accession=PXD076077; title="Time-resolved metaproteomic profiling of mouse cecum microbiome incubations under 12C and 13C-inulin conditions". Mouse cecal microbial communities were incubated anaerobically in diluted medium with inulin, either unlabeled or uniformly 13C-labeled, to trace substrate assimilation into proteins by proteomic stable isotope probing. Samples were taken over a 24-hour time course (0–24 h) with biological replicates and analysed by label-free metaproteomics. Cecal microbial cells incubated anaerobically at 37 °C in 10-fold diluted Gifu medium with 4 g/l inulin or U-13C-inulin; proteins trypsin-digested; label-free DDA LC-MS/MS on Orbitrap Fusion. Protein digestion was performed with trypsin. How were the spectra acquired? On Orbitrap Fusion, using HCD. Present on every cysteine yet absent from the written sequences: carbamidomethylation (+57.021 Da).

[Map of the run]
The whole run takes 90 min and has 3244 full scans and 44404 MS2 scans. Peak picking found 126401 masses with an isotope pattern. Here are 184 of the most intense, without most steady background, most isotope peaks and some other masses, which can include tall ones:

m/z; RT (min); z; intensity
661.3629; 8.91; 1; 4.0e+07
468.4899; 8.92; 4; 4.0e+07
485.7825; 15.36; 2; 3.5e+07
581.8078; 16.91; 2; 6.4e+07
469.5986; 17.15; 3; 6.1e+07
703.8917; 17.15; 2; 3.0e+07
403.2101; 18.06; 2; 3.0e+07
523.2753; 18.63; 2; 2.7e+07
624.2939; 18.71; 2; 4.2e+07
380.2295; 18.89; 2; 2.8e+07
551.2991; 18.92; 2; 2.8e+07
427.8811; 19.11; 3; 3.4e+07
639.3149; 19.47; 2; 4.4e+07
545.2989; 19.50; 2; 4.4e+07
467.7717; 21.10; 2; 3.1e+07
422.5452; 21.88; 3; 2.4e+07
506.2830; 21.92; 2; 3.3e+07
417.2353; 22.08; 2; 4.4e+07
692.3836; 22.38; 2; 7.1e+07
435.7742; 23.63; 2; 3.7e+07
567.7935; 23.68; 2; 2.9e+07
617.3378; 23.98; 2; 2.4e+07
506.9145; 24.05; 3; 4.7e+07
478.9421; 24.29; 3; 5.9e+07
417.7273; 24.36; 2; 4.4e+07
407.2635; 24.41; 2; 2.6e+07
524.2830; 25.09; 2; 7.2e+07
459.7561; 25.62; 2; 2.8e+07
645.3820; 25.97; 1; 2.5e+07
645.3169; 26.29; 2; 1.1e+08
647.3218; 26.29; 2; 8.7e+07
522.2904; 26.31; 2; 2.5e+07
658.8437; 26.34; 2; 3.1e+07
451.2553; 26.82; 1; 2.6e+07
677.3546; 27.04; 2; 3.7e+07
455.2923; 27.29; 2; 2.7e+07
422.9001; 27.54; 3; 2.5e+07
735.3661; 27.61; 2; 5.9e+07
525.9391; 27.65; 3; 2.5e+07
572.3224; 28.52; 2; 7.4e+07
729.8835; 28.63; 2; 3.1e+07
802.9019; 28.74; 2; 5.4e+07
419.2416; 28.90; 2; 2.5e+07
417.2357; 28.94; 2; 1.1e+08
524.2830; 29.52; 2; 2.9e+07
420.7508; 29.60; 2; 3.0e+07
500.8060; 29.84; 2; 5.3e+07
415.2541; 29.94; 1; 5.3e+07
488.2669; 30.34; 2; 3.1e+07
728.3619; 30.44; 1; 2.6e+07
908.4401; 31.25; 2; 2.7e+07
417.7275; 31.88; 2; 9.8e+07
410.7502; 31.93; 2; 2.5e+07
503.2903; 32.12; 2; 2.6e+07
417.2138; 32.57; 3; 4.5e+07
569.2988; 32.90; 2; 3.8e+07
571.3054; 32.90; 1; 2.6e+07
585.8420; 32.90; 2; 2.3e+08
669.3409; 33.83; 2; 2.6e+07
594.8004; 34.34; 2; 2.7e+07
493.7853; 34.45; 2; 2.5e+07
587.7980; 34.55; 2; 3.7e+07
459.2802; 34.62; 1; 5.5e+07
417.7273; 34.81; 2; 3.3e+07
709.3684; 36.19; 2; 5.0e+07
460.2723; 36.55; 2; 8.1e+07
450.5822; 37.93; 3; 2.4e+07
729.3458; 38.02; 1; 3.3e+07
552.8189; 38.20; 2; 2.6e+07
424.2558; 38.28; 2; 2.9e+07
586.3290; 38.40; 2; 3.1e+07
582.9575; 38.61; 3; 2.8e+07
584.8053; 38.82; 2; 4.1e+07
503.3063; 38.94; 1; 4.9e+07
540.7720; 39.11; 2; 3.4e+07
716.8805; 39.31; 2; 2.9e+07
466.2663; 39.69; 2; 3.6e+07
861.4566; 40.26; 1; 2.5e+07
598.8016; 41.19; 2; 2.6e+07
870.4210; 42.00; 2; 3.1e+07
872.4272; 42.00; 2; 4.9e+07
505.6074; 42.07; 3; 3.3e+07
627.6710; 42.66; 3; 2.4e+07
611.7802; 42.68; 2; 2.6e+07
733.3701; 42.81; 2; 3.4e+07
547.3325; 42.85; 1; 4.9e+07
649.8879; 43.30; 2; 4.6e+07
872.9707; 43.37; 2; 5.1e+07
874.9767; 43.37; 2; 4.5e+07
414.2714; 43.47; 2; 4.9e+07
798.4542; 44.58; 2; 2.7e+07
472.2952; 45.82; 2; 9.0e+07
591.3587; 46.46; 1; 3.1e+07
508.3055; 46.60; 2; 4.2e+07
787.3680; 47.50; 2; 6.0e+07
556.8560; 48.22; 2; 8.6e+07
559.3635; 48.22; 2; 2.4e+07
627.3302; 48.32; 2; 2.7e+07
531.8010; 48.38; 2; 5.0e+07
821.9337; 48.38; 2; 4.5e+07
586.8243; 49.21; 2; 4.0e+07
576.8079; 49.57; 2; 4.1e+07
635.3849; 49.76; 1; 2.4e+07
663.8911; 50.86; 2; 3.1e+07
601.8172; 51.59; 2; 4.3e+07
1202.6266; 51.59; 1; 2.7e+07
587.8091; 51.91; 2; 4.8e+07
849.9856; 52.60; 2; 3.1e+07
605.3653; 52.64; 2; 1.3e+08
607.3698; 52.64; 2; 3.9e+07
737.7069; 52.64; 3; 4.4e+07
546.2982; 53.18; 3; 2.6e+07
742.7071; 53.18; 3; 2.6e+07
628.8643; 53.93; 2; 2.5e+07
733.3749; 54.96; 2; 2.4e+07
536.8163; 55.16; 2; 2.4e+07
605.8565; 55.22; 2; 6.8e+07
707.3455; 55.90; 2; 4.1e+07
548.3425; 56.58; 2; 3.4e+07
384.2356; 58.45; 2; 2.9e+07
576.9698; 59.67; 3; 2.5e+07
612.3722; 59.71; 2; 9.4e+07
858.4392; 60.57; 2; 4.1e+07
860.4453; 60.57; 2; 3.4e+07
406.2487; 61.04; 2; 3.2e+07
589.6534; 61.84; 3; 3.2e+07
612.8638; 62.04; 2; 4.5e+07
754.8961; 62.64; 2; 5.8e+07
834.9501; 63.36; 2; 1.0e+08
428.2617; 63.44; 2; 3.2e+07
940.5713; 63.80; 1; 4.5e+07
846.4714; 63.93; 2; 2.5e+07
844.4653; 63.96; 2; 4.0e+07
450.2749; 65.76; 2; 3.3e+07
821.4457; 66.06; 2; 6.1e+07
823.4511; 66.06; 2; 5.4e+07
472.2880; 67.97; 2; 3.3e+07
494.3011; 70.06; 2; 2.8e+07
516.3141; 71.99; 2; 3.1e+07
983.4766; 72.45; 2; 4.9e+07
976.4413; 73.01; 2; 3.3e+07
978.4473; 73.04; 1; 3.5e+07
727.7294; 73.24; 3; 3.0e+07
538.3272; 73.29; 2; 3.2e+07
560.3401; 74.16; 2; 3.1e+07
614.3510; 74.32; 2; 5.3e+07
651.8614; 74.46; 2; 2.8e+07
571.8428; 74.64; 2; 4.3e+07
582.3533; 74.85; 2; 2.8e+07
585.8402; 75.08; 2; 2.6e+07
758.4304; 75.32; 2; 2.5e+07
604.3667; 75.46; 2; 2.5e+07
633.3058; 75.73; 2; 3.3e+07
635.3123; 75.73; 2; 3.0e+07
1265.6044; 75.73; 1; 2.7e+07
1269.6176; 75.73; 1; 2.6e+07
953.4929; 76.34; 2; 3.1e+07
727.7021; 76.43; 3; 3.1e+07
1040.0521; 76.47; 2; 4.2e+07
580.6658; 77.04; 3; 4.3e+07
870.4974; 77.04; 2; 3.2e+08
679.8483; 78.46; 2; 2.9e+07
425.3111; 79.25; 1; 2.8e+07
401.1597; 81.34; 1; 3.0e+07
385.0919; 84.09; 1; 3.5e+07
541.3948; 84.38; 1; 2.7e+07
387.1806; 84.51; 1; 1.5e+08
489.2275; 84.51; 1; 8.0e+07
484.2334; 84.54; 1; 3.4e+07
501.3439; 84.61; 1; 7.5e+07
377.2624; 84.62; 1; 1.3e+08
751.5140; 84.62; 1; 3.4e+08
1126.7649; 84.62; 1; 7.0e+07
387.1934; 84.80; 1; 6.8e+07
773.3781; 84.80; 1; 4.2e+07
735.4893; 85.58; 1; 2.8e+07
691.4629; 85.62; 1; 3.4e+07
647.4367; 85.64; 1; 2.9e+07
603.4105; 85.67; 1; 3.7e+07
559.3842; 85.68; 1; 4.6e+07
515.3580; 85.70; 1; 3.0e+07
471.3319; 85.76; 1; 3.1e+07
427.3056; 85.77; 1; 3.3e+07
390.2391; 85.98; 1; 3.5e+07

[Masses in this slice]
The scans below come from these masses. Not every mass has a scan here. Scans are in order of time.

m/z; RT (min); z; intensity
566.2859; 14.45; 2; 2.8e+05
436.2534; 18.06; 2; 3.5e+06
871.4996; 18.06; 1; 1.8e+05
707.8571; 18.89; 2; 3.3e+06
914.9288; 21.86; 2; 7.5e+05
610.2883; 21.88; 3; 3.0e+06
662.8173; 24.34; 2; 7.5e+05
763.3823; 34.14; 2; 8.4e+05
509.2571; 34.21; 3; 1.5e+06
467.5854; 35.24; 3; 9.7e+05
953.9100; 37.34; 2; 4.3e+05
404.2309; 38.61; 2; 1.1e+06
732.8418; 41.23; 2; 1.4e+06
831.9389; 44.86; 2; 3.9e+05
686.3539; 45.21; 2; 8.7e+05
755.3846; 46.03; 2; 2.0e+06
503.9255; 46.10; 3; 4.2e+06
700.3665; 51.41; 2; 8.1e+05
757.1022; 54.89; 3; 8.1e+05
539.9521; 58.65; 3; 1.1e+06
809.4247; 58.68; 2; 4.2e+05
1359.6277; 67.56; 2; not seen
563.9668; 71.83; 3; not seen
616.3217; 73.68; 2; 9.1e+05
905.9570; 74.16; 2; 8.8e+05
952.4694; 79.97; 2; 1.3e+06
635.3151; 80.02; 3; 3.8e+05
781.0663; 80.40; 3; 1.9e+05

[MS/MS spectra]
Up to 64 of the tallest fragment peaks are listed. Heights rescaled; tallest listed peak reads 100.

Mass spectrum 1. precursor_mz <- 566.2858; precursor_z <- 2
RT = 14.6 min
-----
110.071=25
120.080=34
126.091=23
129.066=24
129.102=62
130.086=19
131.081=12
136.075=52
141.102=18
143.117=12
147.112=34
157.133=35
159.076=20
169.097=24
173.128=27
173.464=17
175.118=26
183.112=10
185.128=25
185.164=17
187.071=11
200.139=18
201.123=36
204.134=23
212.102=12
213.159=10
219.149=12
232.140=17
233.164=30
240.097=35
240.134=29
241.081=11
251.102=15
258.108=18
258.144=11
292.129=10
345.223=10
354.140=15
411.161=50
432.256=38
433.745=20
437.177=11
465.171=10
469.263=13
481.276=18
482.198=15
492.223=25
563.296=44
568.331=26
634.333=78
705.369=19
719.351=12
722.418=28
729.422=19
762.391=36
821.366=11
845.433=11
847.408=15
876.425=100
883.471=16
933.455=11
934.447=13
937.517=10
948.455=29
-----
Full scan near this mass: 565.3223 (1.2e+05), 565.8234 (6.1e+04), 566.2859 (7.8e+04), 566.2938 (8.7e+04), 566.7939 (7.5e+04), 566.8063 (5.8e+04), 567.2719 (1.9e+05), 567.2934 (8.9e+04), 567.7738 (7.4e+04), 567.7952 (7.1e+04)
What each peak is: 129.102 = y1-18, 147.112 = y1, 204.134 = y2, 159.076 = b2, 130.086 = y1-17, 131.081 = a2, 845.433 = y8
Leading candidate: SAGAEAIDVNGK
Assignment confidence: 50%
Runners-up: -
Likely interfering peptide: EQNGAAMSLGR (2+), giving 175.118 = y1, 232.140 = y2, 258.108 = b2, 345.223 = y3, 432.256 = y4, 563.296 = y5, 634.333 = y6, 705.369 = y7, 762.391 = y8

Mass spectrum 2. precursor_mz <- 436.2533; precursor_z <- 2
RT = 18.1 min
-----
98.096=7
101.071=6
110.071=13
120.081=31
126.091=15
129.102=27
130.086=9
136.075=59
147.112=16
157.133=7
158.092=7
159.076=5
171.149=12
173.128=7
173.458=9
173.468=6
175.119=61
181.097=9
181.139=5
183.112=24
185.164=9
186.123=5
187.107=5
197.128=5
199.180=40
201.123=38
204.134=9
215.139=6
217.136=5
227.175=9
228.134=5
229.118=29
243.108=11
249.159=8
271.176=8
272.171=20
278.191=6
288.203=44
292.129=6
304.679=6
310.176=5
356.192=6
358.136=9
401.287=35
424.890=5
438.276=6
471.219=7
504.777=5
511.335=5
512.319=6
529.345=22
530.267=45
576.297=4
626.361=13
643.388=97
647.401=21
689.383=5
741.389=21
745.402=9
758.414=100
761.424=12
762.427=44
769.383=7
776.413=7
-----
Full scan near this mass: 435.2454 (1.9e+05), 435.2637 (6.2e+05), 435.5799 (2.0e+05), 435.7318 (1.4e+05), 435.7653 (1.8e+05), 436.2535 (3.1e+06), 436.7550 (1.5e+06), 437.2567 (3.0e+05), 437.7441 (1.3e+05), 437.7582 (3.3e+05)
What each peak is: 758.414 = y6, 643.388 = y5, 175.119 = y1, 288.203 = y2, 199.180 = int(IL-28), 201.123 = a2, 401.287 = y3, 229.118 = b2, 529.345 = y4, 741.389 = y6-17, 626.361 = y5-17, 243.108 = int(NQ), 227.175 = int(IL), 358.136 = int(DNQ), 271.176 = y2-17, 471.219 = b4, 158.092 = y1-17, 101.071 = Q immonium, 512.319 = y4-17, 356.192 = int(NQI), 511.335 = y4-18
Leading candidate: IDNQILR
Assignment confidence: 99%
Runners-up: -

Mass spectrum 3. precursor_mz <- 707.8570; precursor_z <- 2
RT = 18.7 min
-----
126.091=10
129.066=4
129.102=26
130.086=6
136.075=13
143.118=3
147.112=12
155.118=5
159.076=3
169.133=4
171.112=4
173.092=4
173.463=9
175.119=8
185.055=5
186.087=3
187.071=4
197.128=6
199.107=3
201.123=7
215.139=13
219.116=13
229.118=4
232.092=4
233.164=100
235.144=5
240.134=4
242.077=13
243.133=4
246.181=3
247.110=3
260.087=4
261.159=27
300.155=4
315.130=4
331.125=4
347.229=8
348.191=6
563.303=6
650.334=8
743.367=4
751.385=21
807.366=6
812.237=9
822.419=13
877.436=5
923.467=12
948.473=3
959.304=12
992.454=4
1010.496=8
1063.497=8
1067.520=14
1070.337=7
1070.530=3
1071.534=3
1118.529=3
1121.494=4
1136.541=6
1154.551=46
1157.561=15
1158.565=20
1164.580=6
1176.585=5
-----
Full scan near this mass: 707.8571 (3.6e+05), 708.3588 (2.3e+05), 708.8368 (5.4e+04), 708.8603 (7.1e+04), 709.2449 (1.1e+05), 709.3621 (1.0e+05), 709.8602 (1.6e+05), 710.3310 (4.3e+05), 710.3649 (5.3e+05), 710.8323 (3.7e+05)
What each peak is: 233.164 = a2, 1154.551 = y12, 261.159 = b2, 129.102 = y1-18, 751.385 = y7, 1067.520 = y11, 822.419 = y8, 147.112 = y1, 923.467 = y9, 650.334 = y6, 347.229 = y3, 1010.496 = y10, 201.123 = int(LS), 1136.541 = y12-18, 563.303 = y5, 130.086 = y1-17, 348.191 = b3, 173.092 = int(TA), 232.092 = int(SGS), 246.181 = y2
Leading candidate: FLSGSTATSSETVK
Assignment confidence: 99%
Runners-up: -

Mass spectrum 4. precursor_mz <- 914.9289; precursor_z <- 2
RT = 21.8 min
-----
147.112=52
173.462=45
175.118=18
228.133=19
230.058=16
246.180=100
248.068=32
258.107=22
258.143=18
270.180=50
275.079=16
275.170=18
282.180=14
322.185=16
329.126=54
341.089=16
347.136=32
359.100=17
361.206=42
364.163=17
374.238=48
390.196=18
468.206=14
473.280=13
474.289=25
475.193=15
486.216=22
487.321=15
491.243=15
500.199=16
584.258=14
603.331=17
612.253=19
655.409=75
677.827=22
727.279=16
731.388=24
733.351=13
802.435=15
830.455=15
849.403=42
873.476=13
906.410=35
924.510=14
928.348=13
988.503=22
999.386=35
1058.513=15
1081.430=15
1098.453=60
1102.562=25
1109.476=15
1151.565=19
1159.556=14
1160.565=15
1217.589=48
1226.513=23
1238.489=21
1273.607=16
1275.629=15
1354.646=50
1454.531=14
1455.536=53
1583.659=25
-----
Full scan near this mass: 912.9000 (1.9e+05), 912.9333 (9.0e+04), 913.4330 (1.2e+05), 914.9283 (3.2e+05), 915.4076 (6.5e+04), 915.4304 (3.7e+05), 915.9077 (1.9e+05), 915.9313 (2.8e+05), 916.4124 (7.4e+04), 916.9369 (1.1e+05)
What each peak is: 246.180 = y2, 1098.453 = b10, 329.126 = b3-18, 147.112 = y1, 1354.646 = y12, 1217.589 = y11, 361.206 = y3, 906.410 = prec-17^2+, 999.386 = b9, 248.068 = b2, 347.136 = b3, 1583.659 = b14, 1102.562 = y10, 474.289 = y4, 731.388 = y6, 1226.513 = b11, 486.216 = int(QELD), 258.107 = int(QE), 677.827 = y12^2+, 228.133 = int(VQ), 612.253 = b5, 603.331 = y5, 727.279 = b6, 500.199 = b9^2+, 230.058 = b2-18, 830.455 = y7, 475.193 = b4, 1081.430 = b10-17, 584.258 = a5, 928.348 = b8, 733.351 = y13-17^2+
Leading candidate: CSVQHDSNAVQELDVK
Assignment confidence: 99%
Runners-up: -

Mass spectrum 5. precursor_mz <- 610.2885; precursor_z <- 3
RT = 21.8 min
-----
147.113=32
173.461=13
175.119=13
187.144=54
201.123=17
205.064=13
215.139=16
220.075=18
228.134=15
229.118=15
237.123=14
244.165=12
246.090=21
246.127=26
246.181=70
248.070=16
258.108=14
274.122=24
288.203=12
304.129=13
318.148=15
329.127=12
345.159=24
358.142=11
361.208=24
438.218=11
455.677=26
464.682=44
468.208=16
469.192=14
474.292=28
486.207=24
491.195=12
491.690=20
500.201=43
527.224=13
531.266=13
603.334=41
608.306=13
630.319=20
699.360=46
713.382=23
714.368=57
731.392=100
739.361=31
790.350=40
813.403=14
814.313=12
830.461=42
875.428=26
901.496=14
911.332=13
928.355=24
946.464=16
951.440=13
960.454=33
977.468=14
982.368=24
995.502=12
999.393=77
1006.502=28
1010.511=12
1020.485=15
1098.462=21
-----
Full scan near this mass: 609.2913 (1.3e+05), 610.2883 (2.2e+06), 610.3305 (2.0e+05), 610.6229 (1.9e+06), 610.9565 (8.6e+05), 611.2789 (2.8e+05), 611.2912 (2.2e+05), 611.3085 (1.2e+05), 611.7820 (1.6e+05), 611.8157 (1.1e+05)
The same neutral mass as scan 4, in a different charge state and at about the same time. The peaks in common include that scan's b10, y1, y2, y3, y4, y5, y6 and y7.
What each peak is: 731.392 = y6, 999.393 = b9, 246.181 = y2, 714.368 = y6-17, 464.682 = b8^2+, 500.201 = b9^2+, 830.461 = y7, 603.334 = y5, 147.113 = y1, 474.292 = y4, 455.677 = b8-18^2+, 361.208 = y3, 928.355 = b8, 982.368 = b9-17, 713.382 = y6-18, 1098.462 = b10, 491.690 = b9-17^2+, 220.075 = a2, 201.123 = int(LD-28), 248.070 = b2, 229.118 = int(LD), 228.134 = int(VQ), 258.108 = int(QE), 901.496 = y8, 911.332 = b8-17, 491.195 = b9-18^2+, 329.127 = b3-18, 814.313 = b7
Leading candidate: CSVQHDSNAVQELDVK
Assignment confidence: 99%
Runners-up: -

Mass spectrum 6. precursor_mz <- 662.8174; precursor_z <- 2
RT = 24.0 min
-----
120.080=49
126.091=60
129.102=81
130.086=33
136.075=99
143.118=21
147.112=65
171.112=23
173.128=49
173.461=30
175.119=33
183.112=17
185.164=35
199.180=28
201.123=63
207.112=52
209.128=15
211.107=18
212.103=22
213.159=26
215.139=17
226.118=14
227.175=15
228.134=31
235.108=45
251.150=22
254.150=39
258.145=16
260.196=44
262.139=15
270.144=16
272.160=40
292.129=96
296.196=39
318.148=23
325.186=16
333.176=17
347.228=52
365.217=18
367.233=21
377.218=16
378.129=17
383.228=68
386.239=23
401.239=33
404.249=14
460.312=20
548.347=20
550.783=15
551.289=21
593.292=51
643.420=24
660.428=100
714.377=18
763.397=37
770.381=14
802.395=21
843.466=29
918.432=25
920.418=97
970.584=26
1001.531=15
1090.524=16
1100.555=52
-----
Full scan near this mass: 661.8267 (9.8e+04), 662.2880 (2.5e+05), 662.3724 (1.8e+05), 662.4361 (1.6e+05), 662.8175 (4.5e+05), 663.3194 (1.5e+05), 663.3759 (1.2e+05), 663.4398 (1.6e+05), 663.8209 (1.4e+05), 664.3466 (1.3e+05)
What each peak is: 136.075 = Y immonium, 292.129 = b3, 129.102 = y1-18, 147.112 = y1, 207.112 = a2, 235.108 = b2, 130.086 = y1-17, 1090.524 = y10, 258.145 = y2-18
Leading candidate: AYGLPTSTEEEK
Assignment confidence: 75%
Runners-up: -

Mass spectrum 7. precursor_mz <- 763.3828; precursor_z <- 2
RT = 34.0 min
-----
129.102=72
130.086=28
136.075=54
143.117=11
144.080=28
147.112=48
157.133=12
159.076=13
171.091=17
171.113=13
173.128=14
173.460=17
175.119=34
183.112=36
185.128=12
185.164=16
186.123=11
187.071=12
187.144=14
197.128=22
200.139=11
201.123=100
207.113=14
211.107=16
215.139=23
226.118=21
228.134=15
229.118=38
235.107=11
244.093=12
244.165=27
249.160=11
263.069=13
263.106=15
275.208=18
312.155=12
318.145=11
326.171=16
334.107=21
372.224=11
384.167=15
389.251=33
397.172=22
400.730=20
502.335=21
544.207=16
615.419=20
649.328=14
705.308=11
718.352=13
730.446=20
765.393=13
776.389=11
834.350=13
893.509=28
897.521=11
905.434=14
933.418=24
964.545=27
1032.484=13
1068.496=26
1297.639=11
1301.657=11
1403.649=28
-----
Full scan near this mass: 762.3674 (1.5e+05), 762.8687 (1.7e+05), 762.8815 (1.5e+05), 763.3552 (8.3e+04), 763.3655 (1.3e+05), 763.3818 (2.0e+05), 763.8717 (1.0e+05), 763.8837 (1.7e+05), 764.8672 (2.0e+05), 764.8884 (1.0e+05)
What each peak is: 201.123 = a2, 129.102 = y1-18, 136.075 = Y immonium, 147.112 = y1, 229.118 = b2, 389.251 = y3, 893.509 = y7, 130.086 = y1-17, 964.545 = y8, 397.172 = b4-18, 502.335 = y4, 334.107 = int(ADM(+15.99)), 615.419 = y5, 730.446 = y6, 275.208 = y2, 544.207 = b5-18, 211.107 = b2-18, 649.328 = y11^2+, 1297.639 = y11, 372.224 = y3-17
Leading candidate: EVADM(+15.99)AYDIINKK
Assignment confidence: 99%
Runners-up: -

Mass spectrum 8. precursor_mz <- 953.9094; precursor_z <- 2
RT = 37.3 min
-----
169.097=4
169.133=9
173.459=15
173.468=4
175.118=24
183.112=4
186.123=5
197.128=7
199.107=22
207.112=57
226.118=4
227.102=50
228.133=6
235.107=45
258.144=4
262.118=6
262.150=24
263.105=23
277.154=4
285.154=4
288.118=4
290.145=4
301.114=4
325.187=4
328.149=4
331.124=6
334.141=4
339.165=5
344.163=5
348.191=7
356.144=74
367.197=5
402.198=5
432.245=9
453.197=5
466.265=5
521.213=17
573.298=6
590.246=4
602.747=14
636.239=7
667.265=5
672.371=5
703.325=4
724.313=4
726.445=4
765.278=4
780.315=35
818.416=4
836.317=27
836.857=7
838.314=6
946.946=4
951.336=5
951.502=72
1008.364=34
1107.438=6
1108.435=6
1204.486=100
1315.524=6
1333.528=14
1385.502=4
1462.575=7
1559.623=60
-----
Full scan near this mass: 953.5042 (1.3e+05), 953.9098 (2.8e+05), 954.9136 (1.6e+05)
What each peak is: 1204.486 = y11, 356.144 = int(PEE), 1559.623 = y14, 207.112 = a2, 227.102 = int(PE), 235.107 = b2, 780.315 = y14^2+, 1008.364 = y9, 836.317 = y7, 175.118 = y1, 199.107 = int(PE-28), 521.213 = y4, 1333.528 = y12, 602.747 = y11^2+, 169.133 = int(PV-28), 348.191 = b3, 197.128 = int(PV), 636.239 = y5, 1462.575 = y13, 836.857 = y15^2+, 1108.435 = y10 13C, 1107.438 = y10, 1315.524 = y12-18, 453.197 = int(PEEP), 951.336 = y8, 667.265 = y12^2+, 703.325 = b6, 290.145 = y2, 277.154 = int(YI), 765.278 = y6
Leading candidate: AYIPEEPVGDAEDCADR
Assignment confidence: 99%
Runners-up: -

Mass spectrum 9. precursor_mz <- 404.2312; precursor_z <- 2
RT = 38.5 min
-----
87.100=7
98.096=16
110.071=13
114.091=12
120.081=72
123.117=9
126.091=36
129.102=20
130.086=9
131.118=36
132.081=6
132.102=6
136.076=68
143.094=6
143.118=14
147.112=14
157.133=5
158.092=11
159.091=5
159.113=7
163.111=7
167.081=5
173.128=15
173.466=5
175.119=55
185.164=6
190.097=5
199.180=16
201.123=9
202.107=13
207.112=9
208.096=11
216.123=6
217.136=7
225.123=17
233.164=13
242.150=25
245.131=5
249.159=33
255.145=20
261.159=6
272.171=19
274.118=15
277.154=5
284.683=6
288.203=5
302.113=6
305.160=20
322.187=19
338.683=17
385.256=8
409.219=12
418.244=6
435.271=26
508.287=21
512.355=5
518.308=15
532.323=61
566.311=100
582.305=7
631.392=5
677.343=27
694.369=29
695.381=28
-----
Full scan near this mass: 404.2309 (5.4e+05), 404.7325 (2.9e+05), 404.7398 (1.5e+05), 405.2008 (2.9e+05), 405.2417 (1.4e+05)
What each peak is: 566.311 = y4, 120.081 = F immonium, 175.119 = y1, 694.369 = y6, 677.343 = y6-17, 435.271 = y3, 242.150 = b3, 158.092 = y1-17, 418.244 = y3-17, 288.203 = y2, 157.133 = a2
Leading candidate: LAGMFLR
Assignment confidence: 98%
Runners-up: -

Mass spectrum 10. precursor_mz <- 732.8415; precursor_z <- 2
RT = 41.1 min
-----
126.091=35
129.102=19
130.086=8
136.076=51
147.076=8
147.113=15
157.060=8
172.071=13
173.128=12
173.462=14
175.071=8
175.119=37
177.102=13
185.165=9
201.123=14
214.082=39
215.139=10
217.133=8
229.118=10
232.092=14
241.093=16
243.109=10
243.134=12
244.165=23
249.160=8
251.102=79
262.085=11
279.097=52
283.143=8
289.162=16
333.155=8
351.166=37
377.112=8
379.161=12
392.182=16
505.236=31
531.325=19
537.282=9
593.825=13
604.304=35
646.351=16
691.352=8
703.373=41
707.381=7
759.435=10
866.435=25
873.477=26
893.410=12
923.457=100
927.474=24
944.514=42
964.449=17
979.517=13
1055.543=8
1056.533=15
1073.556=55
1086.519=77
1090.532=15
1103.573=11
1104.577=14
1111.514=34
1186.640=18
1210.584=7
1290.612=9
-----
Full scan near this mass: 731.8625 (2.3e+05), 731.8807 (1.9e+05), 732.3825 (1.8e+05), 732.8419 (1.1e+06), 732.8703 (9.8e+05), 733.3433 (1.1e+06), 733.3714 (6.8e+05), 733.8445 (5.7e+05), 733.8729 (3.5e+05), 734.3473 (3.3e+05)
What each peak is: 923.457 = y8, 1086.519 = y9, 136.076 = Y immonium, 703.373 = y6, 214.082 = b3-18, 351.166 = a4, 175.119 = y1, 604.304 = y5, 505.236 = y4, 866.435 = y7, 289.162 = y2, 232.092 = b3, 379.161 = b4, 1290.612 = y11, 175.071 = b2, 147.076 = a2, 157.060 = b2-18
Leading candidate: SSGFYGYVVSENR
Assignment confidence: 99%
Runners-up: -

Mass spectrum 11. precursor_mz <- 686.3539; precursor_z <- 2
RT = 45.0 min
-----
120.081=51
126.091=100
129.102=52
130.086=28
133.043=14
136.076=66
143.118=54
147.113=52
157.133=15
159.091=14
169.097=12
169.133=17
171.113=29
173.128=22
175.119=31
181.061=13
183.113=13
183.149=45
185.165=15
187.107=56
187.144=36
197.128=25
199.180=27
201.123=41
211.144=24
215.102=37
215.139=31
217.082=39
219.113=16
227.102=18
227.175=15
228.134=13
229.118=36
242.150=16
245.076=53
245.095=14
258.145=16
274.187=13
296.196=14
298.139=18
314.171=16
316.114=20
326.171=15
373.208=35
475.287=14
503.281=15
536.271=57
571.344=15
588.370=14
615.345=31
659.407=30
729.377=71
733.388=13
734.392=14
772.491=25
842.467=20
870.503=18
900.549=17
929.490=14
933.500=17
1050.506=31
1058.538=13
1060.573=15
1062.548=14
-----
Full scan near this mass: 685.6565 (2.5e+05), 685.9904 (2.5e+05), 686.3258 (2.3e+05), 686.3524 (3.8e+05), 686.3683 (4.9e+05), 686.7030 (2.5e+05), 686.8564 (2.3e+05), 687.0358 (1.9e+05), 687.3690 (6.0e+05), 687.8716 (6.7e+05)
What each peak is: 729.377 = y6, 187.107 = a2, 129.102 = y1-18, 147.113 = y1, 215.102 = b2, 130.086 = y1-17, 842.467 = y7, 314.171 = b3, 258.145 = y2-18, 503.281 = y4, 929.490 = y8, 1058.538 = y9
Leading candidate: DVVESIPELNEK
Assignment confidence: 99%
Runners-up: -

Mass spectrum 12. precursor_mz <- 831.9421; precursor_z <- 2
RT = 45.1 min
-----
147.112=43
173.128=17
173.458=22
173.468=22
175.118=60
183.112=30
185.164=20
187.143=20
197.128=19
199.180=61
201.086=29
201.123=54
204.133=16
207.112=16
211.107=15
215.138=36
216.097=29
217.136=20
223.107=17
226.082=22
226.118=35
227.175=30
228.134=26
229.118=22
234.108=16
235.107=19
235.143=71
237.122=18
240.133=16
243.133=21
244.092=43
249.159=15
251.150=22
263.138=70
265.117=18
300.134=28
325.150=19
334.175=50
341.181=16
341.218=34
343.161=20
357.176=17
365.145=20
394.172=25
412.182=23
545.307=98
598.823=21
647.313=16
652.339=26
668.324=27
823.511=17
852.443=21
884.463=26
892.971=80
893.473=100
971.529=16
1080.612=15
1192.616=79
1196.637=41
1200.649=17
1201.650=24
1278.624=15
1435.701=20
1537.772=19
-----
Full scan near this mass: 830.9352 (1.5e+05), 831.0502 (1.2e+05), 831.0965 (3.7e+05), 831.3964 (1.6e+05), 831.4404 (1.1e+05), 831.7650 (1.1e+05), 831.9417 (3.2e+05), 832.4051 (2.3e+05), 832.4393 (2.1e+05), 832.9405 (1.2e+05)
What each peak is: 1192.616 = y12, 199.180 = a2, 147.112 = y1, 341.218 = b3, 227.175 = b2, 668.324 = y6, 852.443 = y8, 1435.701 = y14
Leading candidate: IINEPTAAALSYGVDK as its M+1 isotope
Assignment confidence: 70%
Runners-up: -

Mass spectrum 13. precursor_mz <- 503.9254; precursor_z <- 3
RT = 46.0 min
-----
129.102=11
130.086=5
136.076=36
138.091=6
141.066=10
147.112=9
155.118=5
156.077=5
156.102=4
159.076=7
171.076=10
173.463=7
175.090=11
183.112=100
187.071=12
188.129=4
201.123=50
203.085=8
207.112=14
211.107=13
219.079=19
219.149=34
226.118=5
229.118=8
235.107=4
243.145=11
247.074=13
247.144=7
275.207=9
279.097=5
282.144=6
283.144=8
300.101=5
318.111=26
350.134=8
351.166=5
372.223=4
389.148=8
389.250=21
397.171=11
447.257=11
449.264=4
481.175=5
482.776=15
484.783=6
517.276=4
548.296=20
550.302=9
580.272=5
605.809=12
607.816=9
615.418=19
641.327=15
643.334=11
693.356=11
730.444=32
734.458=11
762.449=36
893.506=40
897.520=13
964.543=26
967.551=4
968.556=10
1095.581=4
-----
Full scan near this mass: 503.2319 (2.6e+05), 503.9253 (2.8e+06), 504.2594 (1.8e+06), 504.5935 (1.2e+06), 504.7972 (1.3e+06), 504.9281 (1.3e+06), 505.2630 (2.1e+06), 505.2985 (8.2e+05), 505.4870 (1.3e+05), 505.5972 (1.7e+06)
Relative to scan 7, this peptide measures about 16.00 Da lighter. Recurring here: that scan's b2, y1, y2, y3, y5, y6, y7 and y8. Shifted by that mass, divided by the ion's charge: scan 7's y11^2+ to 641.327.
What each peak is: 201.123 = a2, 893.506 = y7, 136.076 = Y immonium, 730.444 = y6, 318.111 = int(ADM), 964.543 = y8, 389.250 = y3, 548.296 = y9^2+, 219.079 = int(DM-28), 615.418 = y5, 482.776 = y8^2+, 641.327 = y11^2+, 207.112 = int(AY-28), 247.074 = int(DM), 211.107 = b2-18, 605.809 = y10^2+, 187.071 = int(AD), 397.171 = b4-18, 447.257 = y7^2+, 129.102 = y1-18, 243.145 = int(NK), 175.090 = int(MA-28), 275.207 = y2, 147.112 = y1, 229.118 = b2, 389.148 = int(ADMA), 203.085 = int(MA), 350.134 = int(AYD), 159.076 = int(AD-28), 282.144 = b3-18, 279.097 = int(YD), 130.086 = y1-17, 481.175 = int(DMAY), 372.223 = y3-17, 235.107 = int(AY), 1095.581 = y9
Leading candidate: EVADMAYDIINKK
Assignment confidence: 99%
Runners-up: -

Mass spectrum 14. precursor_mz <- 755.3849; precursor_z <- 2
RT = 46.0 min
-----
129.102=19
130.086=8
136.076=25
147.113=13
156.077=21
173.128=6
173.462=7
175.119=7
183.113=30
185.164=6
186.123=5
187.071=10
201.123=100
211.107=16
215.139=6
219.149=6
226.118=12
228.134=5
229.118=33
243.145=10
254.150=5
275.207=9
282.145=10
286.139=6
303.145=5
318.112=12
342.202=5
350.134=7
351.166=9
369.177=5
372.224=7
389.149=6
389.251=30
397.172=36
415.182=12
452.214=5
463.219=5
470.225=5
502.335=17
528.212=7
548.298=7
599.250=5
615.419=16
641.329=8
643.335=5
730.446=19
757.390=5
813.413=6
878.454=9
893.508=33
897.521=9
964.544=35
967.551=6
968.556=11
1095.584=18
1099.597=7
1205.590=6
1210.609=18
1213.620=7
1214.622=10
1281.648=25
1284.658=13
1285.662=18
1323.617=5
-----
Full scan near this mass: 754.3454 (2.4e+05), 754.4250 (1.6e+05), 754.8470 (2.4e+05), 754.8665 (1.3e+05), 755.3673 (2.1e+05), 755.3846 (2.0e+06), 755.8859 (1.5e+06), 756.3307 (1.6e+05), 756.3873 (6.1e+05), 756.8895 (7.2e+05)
The same neutral mass as scan 13, in a different charge state and at about the same time. Recurring here: that scan's y3, y5, y6, y7, y8, y9, y9^2+ and y11^2+.
What each peak is: 201.123 = a2, 397.172 = b4-18, 964.544 = y8, 893.508 = y7, 229.118 = b2, 389.251 = y3, 1281.648 = y11, 136.076 = Y immonium, 730.446 = y6, 129.102 = y1-18, 1095.584 = y9, 1210.609 = y10, 502.335 = y4, 615.419 = y5, 211.107 = b2-18, 147.113 = y1, 318.112 = int(ADM), 415.182 = b4, 243.145 = int(NK), 282.145 = b3-18, 187.071 = int(AD), 275.207 = y2, 641.329 = y11^2+, 130.086 = y1-17, 528.212 = b5-18, 350.134 = int(AYD), 372.224 = y3-17, 548.298 = y9^2+, 286.139 = int(VAD), 389.149 = int(ADMA), 463.219 = int(AYDI), 599.250 = b6-18, 342.202 = int(DII), 228.134 = int(IN)
Leading candidate: EVADMAYDIINKK
Assignment confidence: 99%
Runners-up: -

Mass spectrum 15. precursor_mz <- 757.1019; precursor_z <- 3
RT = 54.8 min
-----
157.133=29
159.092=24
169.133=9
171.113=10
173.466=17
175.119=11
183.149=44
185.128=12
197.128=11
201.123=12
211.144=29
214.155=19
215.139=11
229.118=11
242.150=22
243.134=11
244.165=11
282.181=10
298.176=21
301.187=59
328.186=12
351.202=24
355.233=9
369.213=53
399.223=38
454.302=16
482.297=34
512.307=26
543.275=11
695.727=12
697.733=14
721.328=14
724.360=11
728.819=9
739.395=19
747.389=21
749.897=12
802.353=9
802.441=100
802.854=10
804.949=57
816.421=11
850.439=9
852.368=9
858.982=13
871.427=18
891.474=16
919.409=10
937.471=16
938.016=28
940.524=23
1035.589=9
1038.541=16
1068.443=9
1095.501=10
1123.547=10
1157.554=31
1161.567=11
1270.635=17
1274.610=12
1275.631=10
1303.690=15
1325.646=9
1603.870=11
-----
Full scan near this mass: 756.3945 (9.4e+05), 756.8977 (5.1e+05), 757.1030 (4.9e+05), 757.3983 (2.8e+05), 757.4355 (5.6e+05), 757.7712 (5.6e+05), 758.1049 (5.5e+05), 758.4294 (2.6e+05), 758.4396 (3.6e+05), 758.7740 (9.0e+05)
What each peak is: 802.441 = y15^2+, 301.187 = y3, 369.213 = int(PLSA), 482.297 = b5, 157.133 = a2, 938.016 = y18^2+, 298.176 = int(PLS), 454.302 = a5, 858.982 = y16^2+, 185.128 = b2, 695.727 = y20^3+, 1603.870 = y15, 282.181 = b3, 1035.589 = y9
Leading candidate: ALPLSAIPAGTEIHNIELKPGK
Assignment confidence: 90%
Runners-up: -

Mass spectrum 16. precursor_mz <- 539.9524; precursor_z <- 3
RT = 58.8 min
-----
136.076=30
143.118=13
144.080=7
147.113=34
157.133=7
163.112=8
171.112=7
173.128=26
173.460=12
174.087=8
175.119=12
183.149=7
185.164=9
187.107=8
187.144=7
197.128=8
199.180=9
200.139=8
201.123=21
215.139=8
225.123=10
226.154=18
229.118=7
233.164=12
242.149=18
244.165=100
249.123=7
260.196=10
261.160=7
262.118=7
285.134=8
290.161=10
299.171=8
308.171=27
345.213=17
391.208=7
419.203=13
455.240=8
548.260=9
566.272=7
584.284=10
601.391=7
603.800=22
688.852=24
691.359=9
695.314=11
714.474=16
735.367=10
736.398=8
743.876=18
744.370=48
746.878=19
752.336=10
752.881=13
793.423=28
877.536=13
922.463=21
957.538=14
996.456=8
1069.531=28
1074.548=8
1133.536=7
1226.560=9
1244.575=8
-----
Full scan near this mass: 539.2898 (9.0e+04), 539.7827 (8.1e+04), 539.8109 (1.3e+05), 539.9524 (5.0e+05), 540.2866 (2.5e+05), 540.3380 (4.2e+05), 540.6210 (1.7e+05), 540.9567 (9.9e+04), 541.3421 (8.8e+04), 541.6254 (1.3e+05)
What each peak is: 244.165 = y2, 744.370 = y13-17^2+, 147.113 = y1, 793.423 = y7, 1069.531 = y9, 308.171 = int(GLH), 688.852 = y12^2+, 603.800 = y10^2+, 922.463 = y8, 242.149 = b2, 743.876 = y13-18^2+, 226.154 = y2-18, 345.213 = y3, 752.881 = y13^2+, 143.118 = int(GL-28), 225.123 = b2-17, 299.171 = b3, 736.398 = y6, 455.240 = int(GLHF), 285.134 = int(HF), 249.123 = int(FT), 171.112 = int(GL)
Leading candidate: IQGLHFEGPFFTPK
Assignment confidence: 99%
Runners-up: -

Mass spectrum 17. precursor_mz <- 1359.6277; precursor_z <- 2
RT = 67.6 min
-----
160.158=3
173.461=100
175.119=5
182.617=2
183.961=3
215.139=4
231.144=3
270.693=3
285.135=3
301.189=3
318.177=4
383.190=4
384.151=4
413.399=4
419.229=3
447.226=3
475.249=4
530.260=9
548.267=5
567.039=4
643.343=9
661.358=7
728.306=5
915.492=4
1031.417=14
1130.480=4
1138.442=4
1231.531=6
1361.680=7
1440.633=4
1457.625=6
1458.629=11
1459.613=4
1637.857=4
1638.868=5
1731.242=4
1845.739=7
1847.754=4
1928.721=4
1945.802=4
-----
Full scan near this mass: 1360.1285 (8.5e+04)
What each peak is: 1031.417 = y9, 1458.629 = y13 13C, 530.260 = b5-18, 643.343 = b6-18, 1845.739 = y16, 661.358 = b6, 1457.625 = y13, 1231.531 = y11, 548.267 = b5, 728.306 = y6, 1130.480 = y10, 318.177 = b3, 447.226 = b4, 419.229 = a4
Leading candidate: LGFETIIVNCNPETVSTDYDTSDK
Assignment confidence: 90%
Runners-up: -

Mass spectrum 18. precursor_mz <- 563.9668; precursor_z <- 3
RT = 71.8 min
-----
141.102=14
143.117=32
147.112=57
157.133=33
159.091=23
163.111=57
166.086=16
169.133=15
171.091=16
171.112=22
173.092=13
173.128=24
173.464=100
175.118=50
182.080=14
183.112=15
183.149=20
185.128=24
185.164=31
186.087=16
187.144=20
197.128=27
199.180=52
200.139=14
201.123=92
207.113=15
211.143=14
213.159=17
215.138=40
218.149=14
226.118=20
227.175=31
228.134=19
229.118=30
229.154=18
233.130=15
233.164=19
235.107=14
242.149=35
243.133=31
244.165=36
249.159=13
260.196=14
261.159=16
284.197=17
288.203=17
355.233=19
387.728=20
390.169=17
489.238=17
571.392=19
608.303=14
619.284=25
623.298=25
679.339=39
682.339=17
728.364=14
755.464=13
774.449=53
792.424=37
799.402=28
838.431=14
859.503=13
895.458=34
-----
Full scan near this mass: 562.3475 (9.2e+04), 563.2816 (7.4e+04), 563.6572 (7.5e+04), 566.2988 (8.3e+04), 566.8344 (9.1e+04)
What each peak is: 201.123 = y2-17, 147.112 = y1, 679.339 = y6, 792.424 = y7, 242.149 = int(AAV), 799.402 = b8, 197.128 = b2-64, 355.233 = int(AAVL), 489.238 = b4, 284.197 = int(AVL), 390.169 = b3, 183.112 = y3^2+, 233.130 = a2, 608.303 = y5, 200.139 = y2-18, 218.149 = y2, 728.364 = b7
Leading candidate: M(+15.99)IEVPAAAVLADQFAK
Assignment confidence: 99%
Runners-up: -

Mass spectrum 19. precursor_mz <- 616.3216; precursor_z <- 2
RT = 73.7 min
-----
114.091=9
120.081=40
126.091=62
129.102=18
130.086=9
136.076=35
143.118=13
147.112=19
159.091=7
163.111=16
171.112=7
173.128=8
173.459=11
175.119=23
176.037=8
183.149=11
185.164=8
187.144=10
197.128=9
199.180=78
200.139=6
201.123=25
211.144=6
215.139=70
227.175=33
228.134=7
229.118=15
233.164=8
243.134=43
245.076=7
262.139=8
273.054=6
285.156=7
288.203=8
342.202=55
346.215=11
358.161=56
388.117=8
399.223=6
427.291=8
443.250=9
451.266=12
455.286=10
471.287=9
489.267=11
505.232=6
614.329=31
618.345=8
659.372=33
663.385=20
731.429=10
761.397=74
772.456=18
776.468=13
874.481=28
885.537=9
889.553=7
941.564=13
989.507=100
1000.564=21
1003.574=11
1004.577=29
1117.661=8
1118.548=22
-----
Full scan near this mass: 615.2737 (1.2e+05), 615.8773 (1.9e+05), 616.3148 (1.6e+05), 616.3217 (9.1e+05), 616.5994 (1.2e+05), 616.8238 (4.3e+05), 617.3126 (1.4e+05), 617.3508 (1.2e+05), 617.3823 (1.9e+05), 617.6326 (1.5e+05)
What each peak is: 989.507 = y7, 761.397 = y5, 215.139 = a2, 358.161 = b3, 243.134 = b2, 120.081 = F immonium, 136.076 = Y immonium, 614.329 = y4, 874.481 = y6, 201.123 = int(DI-28), 175.119 = y1, 1118.548 = y8, 229.118 = int(DI), 451.266 = y3, 288.203 = y2, 245.076 = int(ED), 505.232 = int(EDIF)
Leading candidate: LEDIFYYLR
Assignment confidence: 99%
Runners-up: -

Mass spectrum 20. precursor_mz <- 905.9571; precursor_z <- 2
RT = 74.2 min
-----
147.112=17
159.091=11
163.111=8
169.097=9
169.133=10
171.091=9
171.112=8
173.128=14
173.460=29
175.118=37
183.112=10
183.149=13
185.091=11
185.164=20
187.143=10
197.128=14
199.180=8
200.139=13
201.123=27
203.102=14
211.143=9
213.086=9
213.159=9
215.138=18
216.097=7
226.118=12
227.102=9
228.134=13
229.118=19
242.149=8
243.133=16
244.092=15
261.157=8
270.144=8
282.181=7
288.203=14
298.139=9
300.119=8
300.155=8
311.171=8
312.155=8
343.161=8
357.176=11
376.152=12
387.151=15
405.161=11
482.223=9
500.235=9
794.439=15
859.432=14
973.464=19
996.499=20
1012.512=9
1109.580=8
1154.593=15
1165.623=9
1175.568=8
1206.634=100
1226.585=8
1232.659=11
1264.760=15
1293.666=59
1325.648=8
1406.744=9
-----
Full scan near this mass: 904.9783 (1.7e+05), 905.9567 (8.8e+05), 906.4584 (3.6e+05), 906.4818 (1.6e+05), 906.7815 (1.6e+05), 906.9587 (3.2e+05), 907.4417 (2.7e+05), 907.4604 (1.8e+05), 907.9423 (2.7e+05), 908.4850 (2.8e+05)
What each peak is: 1206.634 = y10, 1293.666 = y11, 175.118 = y1, 996.499 = y8, 794.439 = y6, 387.151 = b4-18, 203.102 = b2, 288.203 = y2, 405.161 = b4, 185.091 = b2-18, 1406.744 = y12, 500.235 = b5-18, 300.119 = b3-18, 1109.580 = y9
Leading candidate: TTDSLSPLSDYITELR
Assignment confidence: 99%
Runners-up: -

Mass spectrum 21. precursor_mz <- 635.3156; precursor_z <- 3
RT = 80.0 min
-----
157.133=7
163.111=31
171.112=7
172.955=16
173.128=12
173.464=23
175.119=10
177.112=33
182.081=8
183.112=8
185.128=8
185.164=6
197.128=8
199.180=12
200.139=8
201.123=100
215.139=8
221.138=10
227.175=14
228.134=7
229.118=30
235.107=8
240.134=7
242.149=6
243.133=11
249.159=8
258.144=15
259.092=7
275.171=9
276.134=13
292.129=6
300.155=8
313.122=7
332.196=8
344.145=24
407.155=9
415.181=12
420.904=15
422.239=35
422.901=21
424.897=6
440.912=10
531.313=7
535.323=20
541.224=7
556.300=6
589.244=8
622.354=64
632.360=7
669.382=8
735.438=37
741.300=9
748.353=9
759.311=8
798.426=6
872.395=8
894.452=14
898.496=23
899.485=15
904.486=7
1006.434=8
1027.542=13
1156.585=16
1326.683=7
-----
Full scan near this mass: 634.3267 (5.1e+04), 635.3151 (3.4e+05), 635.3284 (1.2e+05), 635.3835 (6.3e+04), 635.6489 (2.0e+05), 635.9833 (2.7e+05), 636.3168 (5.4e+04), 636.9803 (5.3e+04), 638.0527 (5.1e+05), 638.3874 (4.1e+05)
What each peak is: 201.123 = a2, 622.354 = y5, 735.438 = y6, 422.239 = y3, 229.118 = b2, 344.145 = b3, 898.496 = y7, 535.323 = y4, 1156.585 = y9, 258.144 = y2-17, 276.134 = int(FQ), 1027.542 = y8, 415.181 = b4, 243.133 = int(LE), 275.171 = y2, 748.353 = b7, 407.155 = int(DAYG), 215.139 = int(LE-28), 235.107 = int(AY), 1006.434 = b9, 300.155 = int(LDA), 1326.683 = y11, 171.112 = int(GL), 259.092 = int(EE), 292.129 = int(AYG)
Leading candidate: DLDAYGLEEYLSIFQK
Assignment confidence: 99%
Runners-up: -

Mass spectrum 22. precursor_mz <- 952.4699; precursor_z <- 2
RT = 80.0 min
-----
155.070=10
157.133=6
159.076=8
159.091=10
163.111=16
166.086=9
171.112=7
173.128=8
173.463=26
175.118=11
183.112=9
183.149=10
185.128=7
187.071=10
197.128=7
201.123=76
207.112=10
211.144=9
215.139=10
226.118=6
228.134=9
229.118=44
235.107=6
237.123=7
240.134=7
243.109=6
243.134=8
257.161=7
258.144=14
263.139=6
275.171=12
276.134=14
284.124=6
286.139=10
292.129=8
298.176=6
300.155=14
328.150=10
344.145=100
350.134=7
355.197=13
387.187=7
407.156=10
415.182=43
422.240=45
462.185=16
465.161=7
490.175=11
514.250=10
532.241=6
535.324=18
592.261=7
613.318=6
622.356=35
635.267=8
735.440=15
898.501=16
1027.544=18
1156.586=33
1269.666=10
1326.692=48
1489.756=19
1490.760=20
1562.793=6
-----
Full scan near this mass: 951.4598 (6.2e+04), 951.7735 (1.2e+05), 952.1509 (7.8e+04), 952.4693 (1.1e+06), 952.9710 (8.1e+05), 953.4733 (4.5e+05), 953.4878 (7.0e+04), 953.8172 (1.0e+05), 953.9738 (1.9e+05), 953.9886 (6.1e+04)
Same neutral mass as scan 21, in a different charge state and at about the same time. The peaks in common include scan 21's y3, y4, y5, y6, y7, y8, y9 and y11.
What each peak is: 344.145 = b3, 201.123 = a2, 1326.692 = y11, 422.240 = y3, 229.118 = b2, 415.182 = b4, 622.356 = y5, 1156.586 = y9, 1490.760 = y12 13C, 1489.756 = y12, 535.324 = y4, 1027.544 = y8, 898.501 = y7, 735.440 = y6, 300.155 = int(LDA), 258.144 = y2-17, 276.134 = int(FQ), 275.171 = y2, 187.071 = int(DA), 1269.666 = y10, 207.112 = int(AY-28), 215.139 = int(LE-28), 407.156 = int(DAYG), 635.267 = b6, 243.134 = int(LE), 159.076 = int(DA-28), 292.129 = int(AYG), 257.161 = y2-18, 387.187 = a4, 350.134 = int(DAY), 171.112 = int(GL), 235.107 = int(AY)
Leading candidate: DLDAYGLEEYLSIFQK
Assignment confidence: 99%
Runners-up: -

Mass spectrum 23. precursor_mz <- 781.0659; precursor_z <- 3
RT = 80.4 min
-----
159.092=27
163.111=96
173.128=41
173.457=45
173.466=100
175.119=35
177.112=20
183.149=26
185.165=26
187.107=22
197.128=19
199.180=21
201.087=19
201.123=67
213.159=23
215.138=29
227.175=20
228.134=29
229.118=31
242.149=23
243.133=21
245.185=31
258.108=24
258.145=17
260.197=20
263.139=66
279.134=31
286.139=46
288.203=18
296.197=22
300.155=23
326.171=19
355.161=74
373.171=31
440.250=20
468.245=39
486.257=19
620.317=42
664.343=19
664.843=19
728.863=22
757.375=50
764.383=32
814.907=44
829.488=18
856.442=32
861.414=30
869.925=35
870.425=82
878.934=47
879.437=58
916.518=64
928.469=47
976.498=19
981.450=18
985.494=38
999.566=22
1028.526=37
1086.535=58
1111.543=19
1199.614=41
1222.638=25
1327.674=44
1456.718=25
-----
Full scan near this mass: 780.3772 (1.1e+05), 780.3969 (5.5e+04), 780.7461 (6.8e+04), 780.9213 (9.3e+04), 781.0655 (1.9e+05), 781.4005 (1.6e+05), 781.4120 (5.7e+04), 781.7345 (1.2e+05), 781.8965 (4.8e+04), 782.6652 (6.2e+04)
What each peak is: 870.425 = y16-17^2+, 355.161 = b4-18, 201.123 = int(IS), 879.437 = y16^2+ 13C, 1086.535 = y9, 757.375 = y6, 878.934 = y16^2+, 928.469 = y17^2+, 286.139 = b3, 1327.674 = y12, 814.907 = y15^2+, 620.317 = y5, 173.128 = int(IS-28), 1199.614 = y10, 468.245 = b5-18, 985.494 = y8, 1028.526 = y19^2+, 869.925 = y16-18^2+, 175.119 = y1, 764.383 = y14^2+, 856.442 = y7, 229.118 = int(EV), 373.171 = b4, 228.134 = int(VQ), 215.138 = int(LT), 185.165 = int(LV-28), 1456.718 = y13, 258.108 = int(AEG), 242.149 = int(GAL), 213.159 = int(LV), 728.863 = y13^2+, 664.843 = y12^2+ 13C, 197.128 = int(LT-18), 976.498 = y18-17^2+, 664.343 = y12^2+, 201.087 = int(AE), 486.257 = b5, 258.145 = a3
Leading candidate: DGISLVQTAEGALTEVHSMLNR
Assignment confidence: 99%
Runners-up: -

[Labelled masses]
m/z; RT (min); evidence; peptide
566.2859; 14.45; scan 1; SAGAEAIDVNGK (uncertain)
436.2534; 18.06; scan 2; IDNQILR
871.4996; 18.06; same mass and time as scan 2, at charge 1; IDNQILR
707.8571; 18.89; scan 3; FLSGSTATSSETVK
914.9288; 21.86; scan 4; CSVQHDSNAVQELDVK
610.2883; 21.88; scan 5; CSVQHDSNAVQELDVK
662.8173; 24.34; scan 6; AYGLPTSTEEEK (uncertain)
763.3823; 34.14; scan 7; EVADM(+15.99)AYDIINKK
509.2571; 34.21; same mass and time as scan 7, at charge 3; EVADM(+15.99)AYDIINKK
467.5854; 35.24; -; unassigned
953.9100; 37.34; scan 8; AYIPEEPVGDAEDCADR
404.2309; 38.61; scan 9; LAGMFLR
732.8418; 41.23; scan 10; SSGFYGYVVSENR
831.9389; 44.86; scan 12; IINEPTAAALSYGVDK as its M+1 isotope (uncertain)
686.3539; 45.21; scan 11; DVVESIPELNEK
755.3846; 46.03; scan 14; EVADMAYDIINKK
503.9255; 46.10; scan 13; EVADMAYDIINKK
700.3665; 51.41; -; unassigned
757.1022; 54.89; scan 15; ALPLSAIPAGTEIHNIELKPGK
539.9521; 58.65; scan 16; IQGLHFEGPFFTPK
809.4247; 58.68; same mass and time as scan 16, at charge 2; IQGLHFEGPFFTPK
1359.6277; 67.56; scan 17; LGFETIIVNCNPETVSTDYDTSDK
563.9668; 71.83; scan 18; M(+15.99)IEVPAAAVLADQFAK
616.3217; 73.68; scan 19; LEDIFYYLR
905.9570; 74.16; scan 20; TTDSLSPLSDYITELR
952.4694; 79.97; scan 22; DLDAYGLEEYLSIFQK
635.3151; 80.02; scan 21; DLDAYGLEEYLSIFQK
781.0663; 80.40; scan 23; DGISLVQTAEGALTEVHSMLNR